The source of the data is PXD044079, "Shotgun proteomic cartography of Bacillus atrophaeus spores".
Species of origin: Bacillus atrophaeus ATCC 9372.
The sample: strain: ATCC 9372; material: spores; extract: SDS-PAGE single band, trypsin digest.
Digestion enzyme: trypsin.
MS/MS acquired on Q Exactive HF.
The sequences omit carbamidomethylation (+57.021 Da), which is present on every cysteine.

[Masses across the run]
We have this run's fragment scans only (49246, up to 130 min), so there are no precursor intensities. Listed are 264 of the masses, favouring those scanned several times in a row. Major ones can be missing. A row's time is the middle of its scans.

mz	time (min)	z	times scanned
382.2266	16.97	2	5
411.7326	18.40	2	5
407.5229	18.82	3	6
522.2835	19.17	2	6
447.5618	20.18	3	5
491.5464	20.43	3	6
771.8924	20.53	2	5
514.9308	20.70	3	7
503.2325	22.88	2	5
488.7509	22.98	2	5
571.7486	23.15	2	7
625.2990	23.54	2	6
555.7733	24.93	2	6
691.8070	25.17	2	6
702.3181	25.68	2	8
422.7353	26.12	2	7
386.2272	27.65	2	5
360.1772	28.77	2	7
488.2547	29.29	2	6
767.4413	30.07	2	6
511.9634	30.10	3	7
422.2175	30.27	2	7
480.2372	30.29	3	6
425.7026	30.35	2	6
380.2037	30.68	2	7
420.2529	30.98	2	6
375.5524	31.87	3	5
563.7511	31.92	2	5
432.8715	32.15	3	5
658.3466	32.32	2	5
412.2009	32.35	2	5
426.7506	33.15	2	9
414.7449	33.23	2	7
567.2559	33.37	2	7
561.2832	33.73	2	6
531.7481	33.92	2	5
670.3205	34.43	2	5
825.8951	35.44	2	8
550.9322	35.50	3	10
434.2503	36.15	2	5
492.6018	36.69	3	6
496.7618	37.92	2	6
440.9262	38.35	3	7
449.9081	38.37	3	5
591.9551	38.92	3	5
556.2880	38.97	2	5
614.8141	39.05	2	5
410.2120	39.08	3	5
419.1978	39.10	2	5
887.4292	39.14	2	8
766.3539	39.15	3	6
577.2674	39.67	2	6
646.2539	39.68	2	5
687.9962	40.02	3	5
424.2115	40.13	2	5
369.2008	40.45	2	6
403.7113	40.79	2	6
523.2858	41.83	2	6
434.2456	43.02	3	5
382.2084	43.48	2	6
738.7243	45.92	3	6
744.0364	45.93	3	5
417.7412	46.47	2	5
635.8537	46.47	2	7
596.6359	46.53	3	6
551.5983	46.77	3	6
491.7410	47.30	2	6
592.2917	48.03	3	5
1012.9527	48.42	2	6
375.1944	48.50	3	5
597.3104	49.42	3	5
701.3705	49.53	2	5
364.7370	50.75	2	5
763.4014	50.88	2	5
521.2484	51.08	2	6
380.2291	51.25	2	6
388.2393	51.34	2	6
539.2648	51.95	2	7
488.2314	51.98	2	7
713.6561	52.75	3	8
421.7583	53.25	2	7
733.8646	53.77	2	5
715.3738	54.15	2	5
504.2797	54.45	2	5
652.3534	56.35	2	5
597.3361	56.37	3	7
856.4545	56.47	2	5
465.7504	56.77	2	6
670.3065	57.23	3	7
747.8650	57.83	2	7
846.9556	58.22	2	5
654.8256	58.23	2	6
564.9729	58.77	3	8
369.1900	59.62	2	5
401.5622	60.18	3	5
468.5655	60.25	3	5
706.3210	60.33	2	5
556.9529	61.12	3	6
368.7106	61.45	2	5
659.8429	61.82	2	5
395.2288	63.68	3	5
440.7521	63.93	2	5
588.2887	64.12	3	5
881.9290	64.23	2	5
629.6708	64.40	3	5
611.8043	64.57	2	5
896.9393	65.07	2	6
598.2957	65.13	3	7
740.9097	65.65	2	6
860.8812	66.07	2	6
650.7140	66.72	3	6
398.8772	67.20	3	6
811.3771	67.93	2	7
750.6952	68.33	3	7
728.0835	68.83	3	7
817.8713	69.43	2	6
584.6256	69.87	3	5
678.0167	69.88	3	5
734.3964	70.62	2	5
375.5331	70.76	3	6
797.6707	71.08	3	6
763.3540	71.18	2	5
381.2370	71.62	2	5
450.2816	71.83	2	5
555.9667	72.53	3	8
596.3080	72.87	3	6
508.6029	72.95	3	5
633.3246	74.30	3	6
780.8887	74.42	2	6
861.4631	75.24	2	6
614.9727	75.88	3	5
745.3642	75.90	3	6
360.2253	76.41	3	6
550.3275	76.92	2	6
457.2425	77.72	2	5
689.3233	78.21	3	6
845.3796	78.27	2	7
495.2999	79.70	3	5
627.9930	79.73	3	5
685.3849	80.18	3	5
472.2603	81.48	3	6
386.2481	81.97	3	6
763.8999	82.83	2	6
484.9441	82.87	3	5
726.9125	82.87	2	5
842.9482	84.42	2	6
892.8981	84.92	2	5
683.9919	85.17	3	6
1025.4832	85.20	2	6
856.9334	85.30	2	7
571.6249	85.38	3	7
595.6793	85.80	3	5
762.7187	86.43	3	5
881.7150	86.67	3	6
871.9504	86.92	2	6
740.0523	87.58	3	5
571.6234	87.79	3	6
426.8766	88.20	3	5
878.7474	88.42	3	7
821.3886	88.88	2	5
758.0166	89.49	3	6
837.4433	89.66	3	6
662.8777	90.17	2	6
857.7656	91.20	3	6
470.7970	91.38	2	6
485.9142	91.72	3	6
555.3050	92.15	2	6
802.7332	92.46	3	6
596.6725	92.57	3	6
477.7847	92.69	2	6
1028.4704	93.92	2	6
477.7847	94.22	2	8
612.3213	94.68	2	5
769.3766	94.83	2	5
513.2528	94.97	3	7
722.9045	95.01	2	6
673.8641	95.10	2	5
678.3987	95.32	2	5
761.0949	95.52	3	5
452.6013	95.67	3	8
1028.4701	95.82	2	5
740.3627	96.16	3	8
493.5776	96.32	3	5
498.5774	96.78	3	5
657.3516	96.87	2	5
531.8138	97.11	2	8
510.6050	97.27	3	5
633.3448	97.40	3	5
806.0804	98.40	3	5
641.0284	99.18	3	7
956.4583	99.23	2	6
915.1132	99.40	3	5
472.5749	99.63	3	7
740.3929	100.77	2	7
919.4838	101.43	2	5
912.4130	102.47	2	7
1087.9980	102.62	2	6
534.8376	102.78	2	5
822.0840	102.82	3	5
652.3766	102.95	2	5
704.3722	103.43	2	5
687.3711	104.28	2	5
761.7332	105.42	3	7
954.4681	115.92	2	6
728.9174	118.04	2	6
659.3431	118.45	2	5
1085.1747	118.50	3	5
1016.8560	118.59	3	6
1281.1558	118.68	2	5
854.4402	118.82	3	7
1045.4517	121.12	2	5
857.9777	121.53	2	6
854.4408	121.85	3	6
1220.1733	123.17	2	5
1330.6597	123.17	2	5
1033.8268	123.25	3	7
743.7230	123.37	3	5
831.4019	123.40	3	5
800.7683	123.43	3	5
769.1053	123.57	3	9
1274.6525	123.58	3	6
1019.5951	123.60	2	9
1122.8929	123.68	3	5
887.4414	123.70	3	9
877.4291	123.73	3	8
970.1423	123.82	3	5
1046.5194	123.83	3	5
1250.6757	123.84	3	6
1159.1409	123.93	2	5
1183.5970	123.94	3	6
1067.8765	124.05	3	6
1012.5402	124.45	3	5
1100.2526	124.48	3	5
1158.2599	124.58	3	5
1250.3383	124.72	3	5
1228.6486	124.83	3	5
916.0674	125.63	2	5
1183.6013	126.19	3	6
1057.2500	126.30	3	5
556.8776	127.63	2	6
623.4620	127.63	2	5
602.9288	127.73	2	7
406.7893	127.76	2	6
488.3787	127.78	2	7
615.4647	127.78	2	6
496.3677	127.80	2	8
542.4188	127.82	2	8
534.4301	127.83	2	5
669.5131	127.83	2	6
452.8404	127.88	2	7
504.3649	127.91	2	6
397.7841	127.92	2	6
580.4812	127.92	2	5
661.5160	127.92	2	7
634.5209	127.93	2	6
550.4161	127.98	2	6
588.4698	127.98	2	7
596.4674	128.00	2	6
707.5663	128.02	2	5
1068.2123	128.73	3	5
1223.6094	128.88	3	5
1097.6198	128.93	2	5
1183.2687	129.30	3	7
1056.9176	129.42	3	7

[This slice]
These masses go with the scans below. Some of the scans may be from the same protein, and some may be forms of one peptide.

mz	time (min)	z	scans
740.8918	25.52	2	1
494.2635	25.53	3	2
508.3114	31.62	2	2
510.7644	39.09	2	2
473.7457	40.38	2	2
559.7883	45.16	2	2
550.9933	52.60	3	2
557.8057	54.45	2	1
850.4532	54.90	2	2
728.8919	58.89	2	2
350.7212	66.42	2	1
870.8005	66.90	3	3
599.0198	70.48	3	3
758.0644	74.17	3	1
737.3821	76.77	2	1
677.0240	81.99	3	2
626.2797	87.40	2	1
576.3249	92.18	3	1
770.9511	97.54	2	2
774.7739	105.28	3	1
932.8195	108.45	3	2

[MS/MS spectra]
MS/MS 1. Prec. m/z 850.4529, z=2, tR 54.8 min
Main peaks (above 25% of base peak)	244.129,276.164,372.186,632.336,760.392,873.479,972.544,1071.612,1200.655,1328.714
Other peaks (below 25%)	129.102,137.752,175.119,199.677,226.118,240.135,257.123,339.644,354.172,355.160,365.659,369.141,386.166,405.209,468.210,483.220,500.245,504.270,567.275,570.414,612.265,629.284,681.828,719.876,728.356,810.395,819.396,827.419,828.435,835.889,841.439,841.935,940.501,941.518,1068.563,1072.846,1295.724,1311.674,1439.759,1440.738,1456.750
Putative IDs:
1. DKQQEVVIQGAVETR	99%
Fragment matches: y1+ at 175.119 | y2+ at 276.164 | y3+ at 405.209 | y4+ at 504.270 | y6+ at 632.336 | y7+ at 760.392 | y8+ at 873.479 | y9+ at 972.544 | y10+ at 1071.612 | y11+ at 1200.655 | y12+ at 1328.714 | y13+ at 1456.750 | b2+ at 244.129 | b3+ at 372.186 | b4+ at 500.245 | b5+ at 629.284 | b6+ at 728.356 | b7+ at 827.419 | b8+ at 940.501 | b9+ at 1068.563 | y12-NH3+ at 1311.674 | y13-NH3+ at 1439.759 | y13-H2O++ at 719.876 | b2-H2O+ at 226.118 | b3-H2O+ at 354.172 | b3-NH3+ at 355.160 | b4-NH3+ at 483.220 | b5-NH3+ at 612.265 | b7-NH3+ at 810.395 | parent-H2O++ at 841.439 | parent-NH3++ at 841.935 | int QQ at 257.123 | int QQE at 386.166

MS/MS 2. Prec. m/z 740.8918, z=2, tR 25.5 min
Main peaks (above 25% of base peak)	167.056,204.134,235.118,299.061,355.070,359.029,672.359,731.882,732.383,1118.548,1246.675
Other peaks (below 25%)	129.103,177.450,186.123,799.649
Putative IDs:
1. HPKGQATISEIDGK	90%
Fragment matches: y2+ at 204.134 | y13++ at 672.359 | b2+ at 235.118 | y1-H2O+ at 129.103 | y2-H2O+ at 186.123 | parent-H2O++ at 731.882 | parent-NH3++ at 732.383

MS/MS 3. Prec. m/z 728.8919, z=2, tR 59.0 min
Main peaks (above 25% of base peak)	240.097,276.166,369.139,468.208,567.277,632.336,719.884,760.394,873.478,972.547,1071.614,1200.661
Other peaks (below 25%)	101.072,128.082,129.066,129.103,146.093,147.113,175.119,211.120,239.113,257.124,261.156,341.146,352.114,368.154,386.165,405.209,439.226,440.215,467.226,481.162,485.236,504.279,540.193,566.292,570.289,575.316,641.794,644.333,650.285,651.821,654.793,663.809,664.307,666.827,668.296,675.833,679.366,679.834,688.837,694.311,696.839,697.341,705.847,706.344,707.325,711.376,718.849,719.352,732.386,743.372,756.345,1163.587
Compared with scan 1, this peptide measures about 243.12 Da lighter. Recurring here: that scan's y3+, y4+, y6+, y7+, y8+, y9+, y10+ and y11+. Moved by the same mass: scan 1's b4+ to 257.124 (b2+ here), b5+ to 386.165 (b3+ here), b6+ to 485.236 (b4+ here).
Putative IDs:
1. QQEVVIQGAVETR	99%
Fragment matches: y1+ at 175.119 | y2+ at 276.166 | y3+ at 405.209 | y4+ at 504.279 | y5+ at 575.316 | y6+ at 632.336 | y7+ at 760.394 | y8+ at 873.478 | y9+ at 972.547 | y10+ at 1071.614 | y11+ at 1200.661 | b2+ at 257.124 | b3+ at 386.165 | b4+ at 485.236 | y7-NH3+ at 743.372 | b2-H2O+ at 239.113 | b2-NH3+ at 240.097 | b3-H2O+ at 368.154 | b3-NH3+ at 369.139 | b4-H2O+ at 467.226 | b4-NH3+ at 468.208 | b5-H2O+ at 566.292 | b5-NH3+ at 567.277 | a1+ at 101.072 | parent-H2O++ at 719.884 | int GA at 129.066

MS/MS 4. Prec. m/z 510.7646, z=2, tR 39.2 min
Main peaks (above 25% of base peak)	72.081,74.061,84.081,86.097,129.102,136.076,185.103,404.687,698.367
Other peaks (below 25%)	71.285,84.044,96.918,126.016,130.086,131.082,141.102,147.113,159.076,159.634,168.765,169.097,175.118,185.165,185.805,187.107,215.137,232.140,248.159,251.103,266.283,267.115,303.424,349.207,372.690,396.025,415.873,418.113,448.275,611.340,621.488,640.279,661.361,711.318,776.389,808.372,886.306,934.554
Putative IDs:
1. LVPAGTGMM[Oxidation]K	50%
2. LVPAGTGM[Oxidation]MK	40%
Positional isomers that this scan does not fully resolve.
Fragment matches for the leading candidate: y1+ at 147.113 | y6+ at 640.279 | y7+ at 711.318 | y8+ at 808.372 | y8++ at 404.687 | y1-H2O+ at 129.102 | y1-NH3+ at 130.086 | y8-CH4SO++ at 372.690 | a2+ at 185.165 | immonium V at 72.081 | immonium T at 74.061 | immonium K-NH3 at 84.081 | immonium L/I at 86.097
Probably mixed in: TGYSYVTTK/2 at m/z 510.26, with b2+ at 159.076 | y2+ at 248.159 | y3+ at 349.207 | y4+ at 448.275 | y5+ at 611.340 | y6+ at 698.367

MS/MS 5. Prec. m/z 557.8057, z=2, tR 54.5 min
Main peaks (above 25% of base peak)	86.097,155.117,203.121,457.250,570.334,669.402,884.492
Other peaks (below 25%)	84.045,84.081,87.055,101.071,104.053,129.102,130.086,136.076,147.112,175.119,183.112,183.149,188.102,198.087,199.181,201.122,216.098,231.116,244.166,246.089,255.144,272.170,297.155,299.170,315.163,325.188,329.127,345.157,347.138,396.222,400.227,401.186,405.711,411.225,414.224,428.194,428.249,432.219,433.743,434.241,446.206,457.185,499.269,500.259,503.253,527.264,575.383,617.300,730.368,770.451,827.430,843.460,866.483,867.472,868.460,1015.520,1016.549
Putative IDs:
1. VMNTVLGQPR	99%
Fragment matches: y1+ at 175.119 | y2+ at 272.170 | y3+ at 400.227 | y4+ at 457.250 | y5+ at 570.334 | y6+ at 669.402 | y7+ at 770.451 | y8+ at 884.492 | y9+ at 1015.520 | b2+ at 231.116 | b3+ at 345.157 | b4+ at 446.206 | y2-NH3+ at 255.144 | y8-H2O+ at 866.483 | y8-NH3+ at 867.472 | y8-H2O++ at 433.743 | y8-NH3++ at 434.241 | y9-H2O++ at 499.269 | b4-H2O+ at 428.194 | b5-H2O+ at 527.264 | a2+ at 203.121 | int TV-H2O at 183.112 | int NT-CO at 188.102 | int NT-H2O at 198.087 | int TV at 201.122 | int NT at 216.098 | int MN at 246.089 | int NTV-H2O at 297.155 | int LGQ at 299.170 | int NTV at 315.163 | int MNT-H2O at 329.127 | int MNT at 347.138 | int LGQP at 396.222 | int NTVL at 428.249 | immonium Q-NH3 at 84.045 | immonium L/I at 86.097 | immonium N at 87.055 | immonium Q at 101.071 | immonium M at 104.053

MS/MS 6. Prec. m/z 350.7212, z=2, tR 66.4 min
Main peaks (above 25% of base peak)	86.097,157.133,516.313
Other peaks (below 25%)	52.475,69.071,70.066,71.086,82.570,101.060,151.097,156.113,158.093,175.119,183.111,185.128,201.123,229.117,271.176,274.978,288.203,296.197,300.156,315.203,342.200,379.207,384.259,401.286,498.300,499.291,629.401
Putative IDs: none found

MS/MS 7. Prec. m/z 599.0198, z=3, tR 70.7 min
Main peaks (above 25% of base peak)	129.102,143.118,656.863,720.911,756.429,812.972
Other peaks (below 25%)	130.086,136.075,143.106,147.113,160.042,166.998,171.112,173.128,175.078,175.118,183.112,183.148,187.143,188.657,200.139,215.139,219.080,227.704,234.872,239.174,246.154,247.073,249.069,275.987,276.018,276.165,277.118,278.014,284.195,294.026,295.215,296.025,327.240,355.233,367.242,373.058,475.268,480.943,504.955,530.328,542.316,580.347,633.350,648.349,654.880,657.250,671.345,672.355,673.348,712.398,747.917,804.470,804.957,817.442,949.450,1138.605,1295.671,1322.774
Putative IDs:
1. GILAKPLREGTEIIER	90%
Fragment matches: y1+ at 175.118 | y4+ at 530.328 | y7+ at 817.442 | y11++ at 656.863 | y12++ at 720.911 | y13++ at 756.429 | y14++ at 812.972 | y14+++ at 542.316 | b2+ at 171.112 | b3+ at 284.195 | b4+ at 355.233 | y11-NH3++ at 648.349 | y12-NH3++ at 712.398 | y13-NH3++ at 747.917 | a2+ at 143.118 | a4+ at 327.240 | int AK at 200.139 | int PLR at 367.242

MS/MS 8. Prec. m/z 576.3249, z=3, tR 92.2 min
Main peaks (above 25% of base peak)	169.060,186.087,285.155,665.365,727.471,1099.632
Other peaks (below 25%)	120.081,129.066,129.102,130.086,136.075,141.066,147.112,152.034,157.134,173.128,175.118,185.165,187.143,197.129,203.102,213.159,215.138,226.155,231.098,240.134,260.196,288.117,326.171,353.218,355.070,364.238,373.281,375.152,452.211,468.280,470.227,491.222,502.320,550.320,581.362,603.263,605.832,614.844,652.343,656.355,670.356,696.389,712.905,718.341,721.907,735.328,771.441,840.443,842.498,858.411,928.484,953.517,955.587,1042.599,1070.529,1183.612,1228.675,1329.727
Putative IDs:
1. GQVLTEGSIDPKELLK	99%
Fragment matches: y1+ at 147.112 | y2+ at 260.196 | y3+ at 373.281 | y3++ at 187.143 | y4+ at 502.320 | y6+ at 727.471 | y6++ at 364.238 | y7+ at 842.498 | y8+ at 955.587 | y10+ at 1099.632 | y10++ at 550.320 | y11+ at 1228.675 | y11++ at 614.844 | y12+ at 1329.727 | y12++ at 665.365 | y13++ at 721.907 | y14++ at 771.441 | b2+ at 186.087 | b3+ at 285.155 | y1-H2O+ at 129.102 | y1-NH3+ at 130.086 | y11-H2O++ at 605.832 | y12-H2O++ at 656.355 | y13-H2O++ at 712.905 | b2-NH3+ at 169.060 | int VL-CO at 185.165 | int LT-H2O at 197.129 | int TE-CO at 203.102 | int VL at 213.159 | int LT at 215.138 | int PK at 226.155 | int TE at 231.098 | int TEG at 288.117 | int IDP at 326.171 | int TEGS at 375.152 | int PKEL at 468.280 | int DPKE at 470.227 | int PKELL at 581.362

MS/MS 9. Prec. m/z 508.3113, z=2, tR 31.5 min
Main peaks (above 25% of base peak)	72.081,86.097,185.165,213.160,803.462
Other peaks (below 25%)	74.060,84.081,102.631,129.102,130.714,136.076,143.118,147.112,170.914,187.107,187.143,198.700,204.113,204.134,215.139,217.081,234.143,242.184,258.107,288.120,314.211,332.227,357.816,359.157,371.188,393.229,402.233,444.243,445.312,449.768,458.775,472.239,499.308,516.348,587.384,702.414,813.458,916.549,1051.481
Putative IDs:
1. VLTDAAIKGK	99%
Fragment matches: y1+ at 147.112 | y2+ at 204.134 | y3+ at 332.227 | y4+ at 445.312 | y5+ at 516.348 | y6+ at 587.384 | y7+ at 702.414 | y8+ at 803.462 | y8++ at 402.233 | y9+ at 916.549 | y9++ at 458.775 | b2+ at 213.160 | b3+ at 314.211 | y1-H2O+ at 129.102 | y2-NH3+ at 187.107 | y8-H2O++ at 393.229 | y9-H2O++ at 449.768 | a2+ at 185.165 | parent-H2O++ at 499.308 | int LT-CO at 187.143 | int LT at 215.139 | int TD at 217.081 | int IK at 242.184 | int DAA at 258.107 | int TDA at 288.120 | int TDAA at 359.157 | immonium V at 72.081 | immonium T at 74.060 | immonium K-NH3 at 84.081 | immonium L/I at 86.097

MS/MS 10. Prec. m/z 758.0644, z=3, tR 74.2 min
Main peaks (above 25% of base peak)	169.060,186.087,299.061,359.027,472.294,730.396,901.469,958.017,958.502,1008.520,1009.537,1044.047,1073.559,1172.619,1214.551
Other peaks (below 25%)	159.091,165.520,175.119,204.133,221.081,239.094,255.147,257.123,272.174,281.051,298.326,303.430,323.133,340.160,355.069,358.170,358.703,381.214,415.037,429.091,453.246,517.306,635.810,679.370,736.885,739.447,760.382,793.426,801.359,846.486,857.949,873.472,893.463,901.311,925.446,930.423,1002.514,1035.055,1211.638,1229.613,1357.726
Putative IDs:
1. GQATISEIDGKVAEINEVRDK	99%
Fragment matches: y4+ at 517.306 | y6+ at 760.382 | y7+ at 873.472 | y8+ at 1002.514 | y9+ at 1073.559 | y10+ at 1172.619 | y12+ at 1357.726 | y12++ at 679.370 | y13++ at 736.885 | y14++ at 793.426 | y15++ at 857.949 | y16++ at 901.469 | y17++ at 958.017 | y18++ at 1008.520 | y19++ at 1044.047 | b2+ at 186.087 | b3+ at 257.123 | b4+ at 358.170 | y19-H2O++ at 1035.055 | b2-NH3+ at 169.060 | b4-H2O+ at 340.160 | b5-H2O+ at 453.246

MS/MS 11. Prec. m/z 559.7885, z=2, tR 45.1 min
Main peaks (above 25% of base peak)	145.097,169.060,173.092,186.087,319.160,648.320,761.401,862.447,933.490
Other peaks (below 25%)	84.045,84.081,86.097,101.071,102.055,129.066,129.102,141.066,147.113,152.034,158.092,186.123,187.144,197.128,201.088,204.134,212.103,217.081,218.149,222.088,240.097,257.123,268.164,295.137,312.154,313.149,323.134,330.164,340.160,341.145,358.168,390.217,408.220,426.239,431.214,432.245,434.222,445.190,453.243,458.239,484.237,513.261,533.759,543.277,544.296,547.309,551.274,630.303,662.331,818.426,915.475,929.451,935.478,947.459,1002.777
Against scan 10, this peptide measures about 1153.61 Da lighter. Recurring here: scan 10's b2+, b3+ and b4+.
Putative IDs:
1. GQATISEIDGK	99%
Fragment matches: y1+ at 147.113 | y2+ at 204.134 | y3+ at 319.160 | y4+ at 432.245 | y6+ at 648.320 | y7+ at 761.401 | y8+ at 862.447 | y9+ at 933.490 | b2+ at 186.087 | b3+ at 257.123 | b4+ at 358.168 | y1-H2O+ at 129.102 | y2-H2O+ at 186.123 | y5-H2O+ at 543.277 | y6-H2O+ at 630.303 | y9-H2O+ at 915.475 | y9-H2O++ at 458.239 | b2-NH3+ at 169.060 | b3-NH3+ at 240.097 | b4-H2O+ at 340.160 | b4-NH3+ at 341.145 | b5-H2O+ at 453.243 | a2+ at 158.092 | parent-NH3++ at 551.274 | int SE at 217.081 | int ISE-H2O at 312.154 | int ISE at 330.164 | int TISE at 431.214 | int SEID at 445.190 | immonium E-H2O at 84.045 | immonium K-NH3 at 84.081 | immonium L/I at 86.097 | immonium Q at 101.071 | immonium E at 102.055
Probably mixed in: TAEGVDLSEAK/2 at m/z 560.28, with b2+ at 173.092 | y2+ at 218.149 | y4+ at 434.222 | y5+ at 547.309 | y6+ at 662.331 | y8+ at 818.426

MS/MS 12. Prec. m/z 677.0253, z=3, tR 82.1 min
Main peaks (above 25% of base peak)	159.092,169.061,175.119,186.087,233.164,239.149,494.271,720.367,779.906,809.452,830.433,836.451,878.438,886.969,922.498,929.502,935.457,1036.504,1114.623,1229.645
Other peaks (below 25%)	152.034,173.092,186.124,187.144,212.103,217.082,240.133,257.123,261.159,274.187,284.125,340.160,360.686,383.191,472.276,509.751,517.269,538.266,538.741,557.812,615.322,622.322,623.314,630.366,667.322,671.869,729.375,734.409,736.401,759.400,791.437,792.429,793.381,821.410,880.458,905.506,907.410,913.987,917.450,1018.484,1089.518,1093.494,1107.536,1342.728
Compared with scan 10, this peptide measures about 243.12 Da lighter. Recurring here: scan 10's b2+ and b3+. Shifted by that mass: that scan's y4+ to 274.187 (y2+ here), y6+ to 517.269 (y4+ here), y8+ to 759.400 (y6+ here), y9+ to 830.433 (y7+ here), y10+ to 929.502 (y8+ here).
Putative IDs:
1. GQATISEIDGKVAEINEVR	99%
Fragment matches: y1+ at 175.119 | y2+ at 274.187 | y4+ at 517.269 | y6+ at 759.400 | y7+ at 830.433 | y8+ at 929.502 | y10+ at 1114.623 | y10++ at 557.812 | y11+ at 1229.645 | y11++ at 615.322 | y12+ at 1342.728 | y12++ at 671.869 | y14++ at 779.906 | y15++ at 836.451 | y16++ at 886.969 | y17++ at 922.498 | b2+ at 186.087 | b3+ at 257.123 | b17++ at 878.438 | y17-NH3++ at 913.987 | b2-NH3+ at 169.061 | b4-H2O+ at 340.160 | int AT at 173.092 | int GK at 186.124 | int SE at 217.082

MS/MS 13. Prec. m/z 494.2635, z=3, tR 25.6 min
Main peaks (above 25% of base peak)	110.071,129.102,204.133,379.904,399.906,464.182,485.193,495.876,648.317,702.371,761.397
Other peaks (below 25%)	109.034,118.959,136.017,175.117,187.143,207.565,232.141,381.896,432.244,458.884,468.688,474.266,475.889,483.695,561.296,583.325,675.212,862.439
Compared with scan 11, the neutral mass is about 362.21 Da heavier. Recurring here: that scan's y2+, y4+, y6+, y7+ and y8+.
Putative IDs:
1. HPKGQATISEIDGK	90%
Fragment matches: y2+ at 204.133 | y4+ at 432.244 | y5+ at 561.296 | y6+ at 648.317 | y7+ at 761.397 | y8+ at 862.439 | y1-H2O+ at 129.102 | b7-H2O+ at 702.371 | immonium H at 110.071

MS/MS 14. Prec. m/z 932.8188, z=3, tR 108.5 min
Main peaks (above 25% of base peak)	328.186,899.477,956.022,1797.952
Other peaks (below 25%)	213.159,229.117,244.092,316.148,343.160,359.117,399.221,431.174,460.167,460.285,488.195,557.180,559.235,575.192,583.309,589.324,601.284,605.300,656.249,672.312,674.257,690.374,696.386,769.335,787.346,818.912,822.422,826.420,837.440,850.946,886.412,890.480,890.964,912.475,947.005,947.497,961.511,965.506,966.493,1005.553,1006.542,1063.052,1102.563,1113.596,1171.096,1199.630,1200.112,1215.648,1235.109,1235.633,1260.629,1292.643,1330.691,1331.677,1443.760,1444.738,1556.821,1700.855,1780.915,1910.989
Putative IDs:
1. VIDAGDTDVLPGSLLDIHQFTEANKK	99%
Fragment matches: y4+ at 460.285 | y5+ at 589.324 | y6+ at 690.374 | y7+ at 837.440 | y8+ at 965.506 | y9+ at 1102.563 | y10+ at 1215.648 | y11+ at 1330.691 | y12+ at 1443.760 | y13+ at 1556.821 | y15++ at 850.946 | y16+ at 1797.952 | y16++ at 899.477 | y17++ at 956.022 | y18++ at 1005.553 | y19++ at 1063.052 | y20++ at 1113.596 | y21++ at 1171.096 | y22++ at 1199.630 | y24++ at 1292.643 | b2+ at 213.159 | b3+ at 328.186 | b4+ at 399.221 | b7+ at 672.312 | b8+ at 787.346 | b9+ at 886.412 | y8-H2O+ at 947.497 | y16-NH3+ at 1780.915 | y16-H2O++ at 890.480 | y16-NH3++ at 890.964 | y17-H2O++ at 947.005 | b8-H2O+ at 769.335 | int ID at 229.117 | int DAG at 244.092 | int TDV at 316.148 | int DAGD at 359.117 | int DTDV at 431.174 | int PGSLLD at 583.309

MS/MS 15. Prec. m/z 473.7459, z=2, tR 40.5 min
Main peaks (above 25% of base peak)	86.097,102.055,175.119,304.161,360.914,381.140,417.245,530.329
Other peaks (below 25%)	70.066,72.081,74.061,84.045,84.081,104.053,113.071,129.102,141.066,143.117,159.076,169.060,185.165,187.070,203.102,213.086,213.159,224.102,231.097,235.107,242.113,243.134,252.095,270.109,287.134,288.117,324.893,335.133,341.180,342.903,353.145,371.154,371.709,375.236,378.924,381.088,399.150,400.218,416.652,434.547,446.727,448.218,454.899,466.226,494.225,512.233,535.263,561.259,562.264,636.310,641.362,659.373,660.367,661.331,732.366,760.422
Putative IDs:
1. EGTEIIER	99%
Fragment matches: y1+ at 175.119 | y2+ at 304.161 | y3+ at 417.245 | y4+ at 530.329 | y5+ at 659.373 | y6+ at 760.422 | b2+ at 187.070 | b3+ at 288.117 | y2-NH3+ at 287.134 | y3-NH3+ at 400.218 | y5-H2O+ at 641.362 | y6-H2O++ at 371.709 | b2-H2O+ at 169.060 | b3-H2O+ at 270.109 | b4-H2O+ at 399.150 | b5-H2O+ at 512.233 | a1+ at 102.055 | a2+ at 159.076 | int TE-CO at 203.102 | int TE-H2O at 213.086 | int TE at 231.097 | int EI at 243.134 | immonium T at 74.061 | immonium E-H2O at 84.045 | immonium L/I at 86.097

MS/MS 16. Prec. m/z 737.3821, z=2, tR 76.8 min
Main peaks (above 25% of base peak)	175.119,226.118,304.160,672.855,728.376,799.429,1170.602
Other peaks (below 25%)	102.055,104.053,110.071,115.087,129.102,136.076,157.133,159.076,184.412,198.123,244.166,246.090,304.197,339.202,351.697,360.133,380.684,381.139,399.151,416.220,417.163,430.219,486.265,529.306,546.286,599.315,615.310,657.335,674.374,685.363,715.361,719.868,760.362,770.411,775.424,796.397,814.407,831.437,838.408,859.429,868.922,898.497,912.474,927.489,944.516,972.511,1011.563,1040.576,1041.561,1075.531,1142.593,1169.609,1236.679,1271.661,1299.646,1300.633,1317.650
Against scan 15, this peptide measures about 527.27 Da heavier. The peaks in common include scan 15's y1+ and y2+. Shifted by that mass: that scan's y3+ to 944.516 (y7+ here).
Putative IDs:
1. EGTEIIERLEER	99%
Fragment matches: y1+ at 175.119 | y2+ at 304.160 | y4+ at 546.286 | y6+ at 831.437 | y6++ at 416.220 | y7+ at 944.516 | y8++ at 529.306 | y11++ at 672.855 | b4+ at 417.163 | b9+ at 1041.561 | b10+ at 1170.602 | b11+ at 1299.646 | y5-NH3+ at 685.363 | y6-NH3+ at 814.407 | y7-NH3+ at 927.489 | y8-NH3+ at 1040.576 | y9-NH3+ at 1169.609 | b4-H2O+ at 399.151 | a1+ at 102.055 | a2+ at 159.076 | parent-H2O++ at 728.376

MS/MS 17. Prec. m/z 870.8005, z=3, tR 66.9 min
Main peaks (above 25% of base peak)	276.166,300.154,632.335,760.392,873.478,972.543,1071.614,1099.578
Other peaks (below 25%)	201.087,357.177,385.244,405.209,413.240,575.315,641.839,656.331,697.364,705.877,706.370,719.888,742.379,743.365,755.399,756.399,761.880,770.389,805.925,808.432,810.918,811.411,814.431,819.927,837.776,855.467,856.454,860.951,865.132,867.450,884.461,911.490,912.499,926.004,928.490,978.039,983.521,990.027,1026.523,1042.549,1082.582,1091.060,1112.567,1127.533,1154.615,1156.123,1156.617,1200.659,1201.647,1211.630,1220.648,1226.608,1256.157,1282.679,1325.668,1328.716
Compared with scan 1, the neutral mass is about 910.49 Da heavier. The peaks in common include scan 1's y3+, y6+, y7+, y8+, y9+, y10+, y11+ and y12+. Shifted by that mass: that scan's b2+ to 1154.615 (b10+ here), b3+ to 1282.679 (b11+ here).
Putative IDs:
1. VAEINEVRDKQQEVVIQGAVETR	99%
Fragment matches: y2+ at 276.166 | y3+ at 405.209 | y5+ at 575.315 | y6+ at 632.335 | y7+ at 760.392 | y8+ at 873.478 | y9+ at 972.543 | y10+ at 1071.614 | y11+ at 1200.659 | y12+ at 1328.716 | y16++ at 928.490 | y17++ at 978.039 | y18++ at 1042.549 | y19++ at 1099.578 | y20++ at 1156.123 | y21++ at 1220.648 | y22++ at 1256.157 | y22+++ at 837.776 | b3+ at 300.154 | b4+ at 413.240 | b6+ at 656.331 | b7+ at 755.399 | b8+ at 911.490 | b9+ at 1026.523 | b10+ at 1154.615 | b11+ at 1282.679 | b11++ at 641.839 | b12++ at 705.877 | b13++ at 770.389 | b14++ at 819.927 | b16++ at 926.004 | b17++ at 990.027 | y7-H2O+ at 742.379 | y7-NH3+ at 743.365 | y8-H2O+ at 855.467 | y8-NH3+ at 856.454 | y13-H2O++ at 719.888 | y19-NH3++ at 1091.060 | y21-H2O++ at 1211.630 | b12-NH3++ at 697.364 | b13-NH3++ at 761.880 | b14-H2O++ at 810.918 | b14-NH3++ at 811.411 | b15-NH3++ at 860.951 | a4+ at 385.244 | parent-NH3+++ at 865.132 | int AE at 201.087 | int EIN at 357.177 | y20++ iso1 at 1156.617

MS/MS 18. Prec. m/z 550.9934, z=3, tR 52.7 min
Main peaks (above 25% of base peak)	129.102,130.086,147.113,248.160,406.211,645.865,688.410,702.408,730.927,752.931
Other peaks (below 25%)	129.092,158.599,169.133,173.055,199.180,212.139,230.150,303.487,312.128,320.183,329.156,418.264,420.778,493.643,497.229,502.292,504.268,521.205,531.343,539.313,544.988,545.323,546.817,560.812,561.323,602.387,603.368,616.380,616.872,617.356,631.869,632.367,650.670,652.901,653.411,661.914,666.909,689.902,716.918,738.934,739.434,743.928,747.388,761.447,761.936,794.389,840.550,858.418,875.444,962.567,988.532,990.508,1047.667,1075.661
Putative IDs:
1. GDRPATGRPVLLGITK	99%
Fragment matches: y1+ at 147.113 | y2+ at 248.160 | y4+ at 418.264 | y5+ at 531.343 | y8+ at 840.550 | y8++ at 420.778 | y13++ at 661.914 | y14+++ at 493.643 | b2+ at 173.055 | b3+ at 329.156 | b8++ at 406.211 | b10++ at 504.268 | b11++ at 560.812 | b12++ at 617.356 | b13++ at 645.865 | b14++ at 702.408 | b15++ at 752.931 | y1-H2O+ at 129.102 | y1-NH3+ at 130.086 | y2-H2O+ at 230.150 | y13-H2O++ at 652.901 | b3-NH3+ at 312.128 | b8-NH3+ at 794.389 | b10-NH3+ at 990.508 | b15-H2O++ at 743.928 | parent-H2O+++ at 544.988 | parent-NH3+++ at 545.323

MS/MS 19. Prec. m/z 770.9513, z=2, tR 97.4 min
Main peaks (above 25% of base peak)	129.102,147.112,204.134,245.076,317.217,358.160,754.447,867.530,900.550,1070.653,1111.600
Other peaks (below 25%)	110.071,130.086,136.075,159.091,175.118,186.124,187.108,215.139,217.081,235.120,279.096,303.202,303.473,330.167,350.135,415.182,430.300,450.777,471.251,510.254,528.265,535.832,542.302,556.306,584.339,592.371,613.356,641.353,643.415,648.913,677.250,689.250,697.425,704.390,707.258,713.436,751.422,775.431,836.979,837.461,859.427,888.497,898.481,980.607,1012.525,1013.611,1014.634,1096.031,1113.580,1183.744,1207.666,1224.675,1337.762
Putative IDs:
1. DELLGLKENVIIGK	99%
Fragment matches: y1+ at 147.112 | y2+ at 204.134 | y3+ at 317.217 | y4+ at 430.300 | y6+ at 643.415 | y8+ at 900.550 | y8++ at 450.777 | y10+ at 1070.653 | y10++ at 535.832 | y11+ at 1183.744 | y11++ at 592.371 | y12++ at 648.913 | y13++ at 713.436 | b2+ at 245.076 | b3+ at 358.160 | b5+ at 528.265 | b6+ at 641.353 | b8+ at 898.481 | b9+ at 1012.525 | b10+ at 1111.600 | b10++ at 556.306 | b11+ at 1224.675 | b12+ at 1337.762 | y1-H2O+ at 129.102 | y1-NH3+ at 130.086 | y2-H2O+ at 186.124 | y2-NH3+ at 187.108 | y7-H2O+ at 754.447 | b5-H2O+ at 510.254 | b7-H2O+ at 751.422 | b11-NH3+ at 1207.666 | a2+ at 217.081 | a3+ at 330.167 | a6+ at 613.356 | int KENV at 471.251

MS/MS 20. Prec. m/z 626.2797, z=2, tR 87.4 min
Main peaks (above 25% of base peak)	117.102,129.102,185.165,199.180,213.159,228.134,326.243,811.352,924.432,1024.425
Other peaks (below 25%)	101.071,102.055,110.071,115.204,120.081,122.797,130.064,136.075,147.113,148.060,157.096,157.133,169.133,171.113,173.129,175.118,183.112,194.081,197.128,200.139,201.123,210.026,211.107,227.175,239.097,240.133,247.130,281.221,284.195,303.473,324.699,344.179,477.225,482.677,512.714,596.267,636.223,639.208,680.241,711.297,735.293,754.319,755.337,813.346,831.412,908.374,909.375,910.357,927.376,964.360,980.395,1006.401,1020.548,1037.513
Putative IDs:
1. VQPTDDMVPVE plus a sodium ion in place of a proton (+21.982 Da), site not determined	90%
Fragment matches: y1+ at 148.060 | y2+ at 247.130 | y3+ at 344.179 | y6+ at 711.297 | y8+ at 927.376 | y9+ at 1024.425 | b2+ at 228.134 | b8+ at 908.374 | y8-H2O+ at 909.375 | y9-H2O+ at 1006.401 | b2-NH3+ at 211.107 | a2+ at 200.139 | immonium Q at 101.071 | immonium E at 102.055

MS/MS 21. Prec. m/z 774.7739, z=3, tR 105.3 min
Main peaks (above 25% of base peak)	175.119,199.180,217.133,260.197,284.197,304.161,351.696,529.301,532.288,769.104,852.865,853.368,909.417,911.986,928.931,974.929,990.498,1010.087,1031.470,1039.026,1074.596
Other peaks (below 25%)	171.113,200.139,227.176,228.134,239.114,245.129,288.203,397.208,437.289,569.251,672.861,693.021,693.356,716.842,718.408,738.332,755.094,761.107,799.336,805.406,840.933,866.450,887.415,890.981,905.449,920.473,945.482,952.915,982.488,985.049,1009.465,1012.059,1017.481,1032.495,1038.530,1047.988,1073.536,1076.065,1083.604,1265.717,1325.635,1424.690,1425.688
Relative to scan 7, this peptide measures about 527.26 Da heavier. Recurring here: scan 7's b2+, b3+ and y1+.
Putative IDs:
1. GILAKPLREGTEIIERLEER	90%
Fragment matches: y1+ at 175.119 | y2+ at 304.161 | y5++ at 351.696 | y8++ at 529.301 | y11++ at 672.861 | b2+ at 171.113 | b3+ at 284.197 | b12+ at 1265.717 | b18++ at 1010.087 | b19++ at 1074.596 | y15-NH3++ at 911.986 | parent-NH3+++ at 769.104

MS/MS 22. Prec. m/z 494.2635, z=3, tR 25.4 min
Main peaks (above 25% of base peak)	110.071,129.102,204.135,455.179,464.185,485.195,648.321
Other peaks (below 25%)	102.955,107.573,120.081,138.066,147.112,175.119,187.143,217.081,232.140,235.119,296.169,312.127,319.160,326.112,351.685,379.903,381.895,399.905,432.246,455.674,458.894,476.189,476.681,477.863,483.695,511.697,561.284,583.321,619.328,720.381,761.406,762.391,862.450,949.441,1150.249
The same precursor as scan 13 and at about the same time. The peaks in common include that scan's y2+, y4+, y5+, y6+, y7+ and y8+.
Putative IDs:
1. HPKGQATISEIDGK	99%
Fragment matches: y1+ at 147.112 | y2+ at 204.135 | y3+ at 319.160 | y4+ at 432.246 | y5+ at 561.284 | y6+ at 648.321 | y7+ at 761.406 | y8+ at 862.450 | b2+ at 235.119 | b6+ at 619.328 | b7+ at 720.381 | y1-H2O+ at 129.102 | b7-H2O++ at 351.685 | int PKGQAT at 583.321 | immonium H at 110.071

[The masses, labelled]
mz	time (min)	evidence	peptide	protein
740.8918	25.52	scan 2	HPKGQATISEIDGK	rpoC
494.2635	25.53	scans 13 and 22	HPKGQATISEIDGK	rpoC
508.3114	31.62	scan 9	VLTDAAIKGK	rpoC
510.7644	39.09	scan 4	LVPAGTGMM[Oxidation]K (site uncertain)	rpoC
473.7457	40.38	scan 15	EGTEIIER	rpoC
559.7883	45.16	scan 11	GQATISEIDGK	rpoC
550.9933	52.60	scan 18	GDRPATGRPVLLGITK	rpoC
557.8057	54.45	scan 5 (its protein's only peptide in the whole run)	VMNTVLGQPR	YqgO (A0ABN3ZC28) (rests on one peptide)
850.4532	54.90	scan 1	DKQQEVVIQGAVETR	rpoC
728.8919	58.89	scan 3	QQEVVIQGAVETR	rpoC
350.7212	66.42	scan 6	unassigned	-
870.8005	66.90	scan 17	VAEINEVRDKQQEVVIQGAVETR	rpoC
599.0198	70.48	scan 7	GILAKPLREGTEIIER	rpoC
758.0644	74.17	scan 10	GQATISEIDGKVAEINEVRDK	rpoC
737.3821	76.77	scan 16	EGTEIIERLEER	rpoC
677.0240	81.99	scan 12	GQATISEIDGKVAEINEVR	rpoC
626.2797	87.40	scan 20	VQPTDDMVPVE plus a sodium ion in place of a proton (+21.982 Da), site not determined	rpoC
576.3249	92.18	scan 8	GQVLTEGSIDPKELLK	rpoC
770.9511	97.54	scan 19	DELLGLKENVIIGK	rpoC
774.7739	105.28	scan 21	GILAKPLREGTEIIERLEER	rpoC
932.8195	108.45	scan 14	VIDAGDTDVLPGSLLDIHQFTEANKK	rpoC

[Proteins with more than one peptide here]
- Scans 1, 2, 3, 4, 7, 8, 9, 10, 11, 12, 13, 14, 15, 16, 17, 18, 19, 20, 21 and 22: 18 peptides of DNA-directed RNA polymerase subunit beta' (rpoC, A0ABM5M3F4). These scans cover residues 823-842, 964-1000, 1021-1036, 1080-1105, 1110-1125, 1145-1154, 1156-1179 and 1189-1199 of its 1199 residues.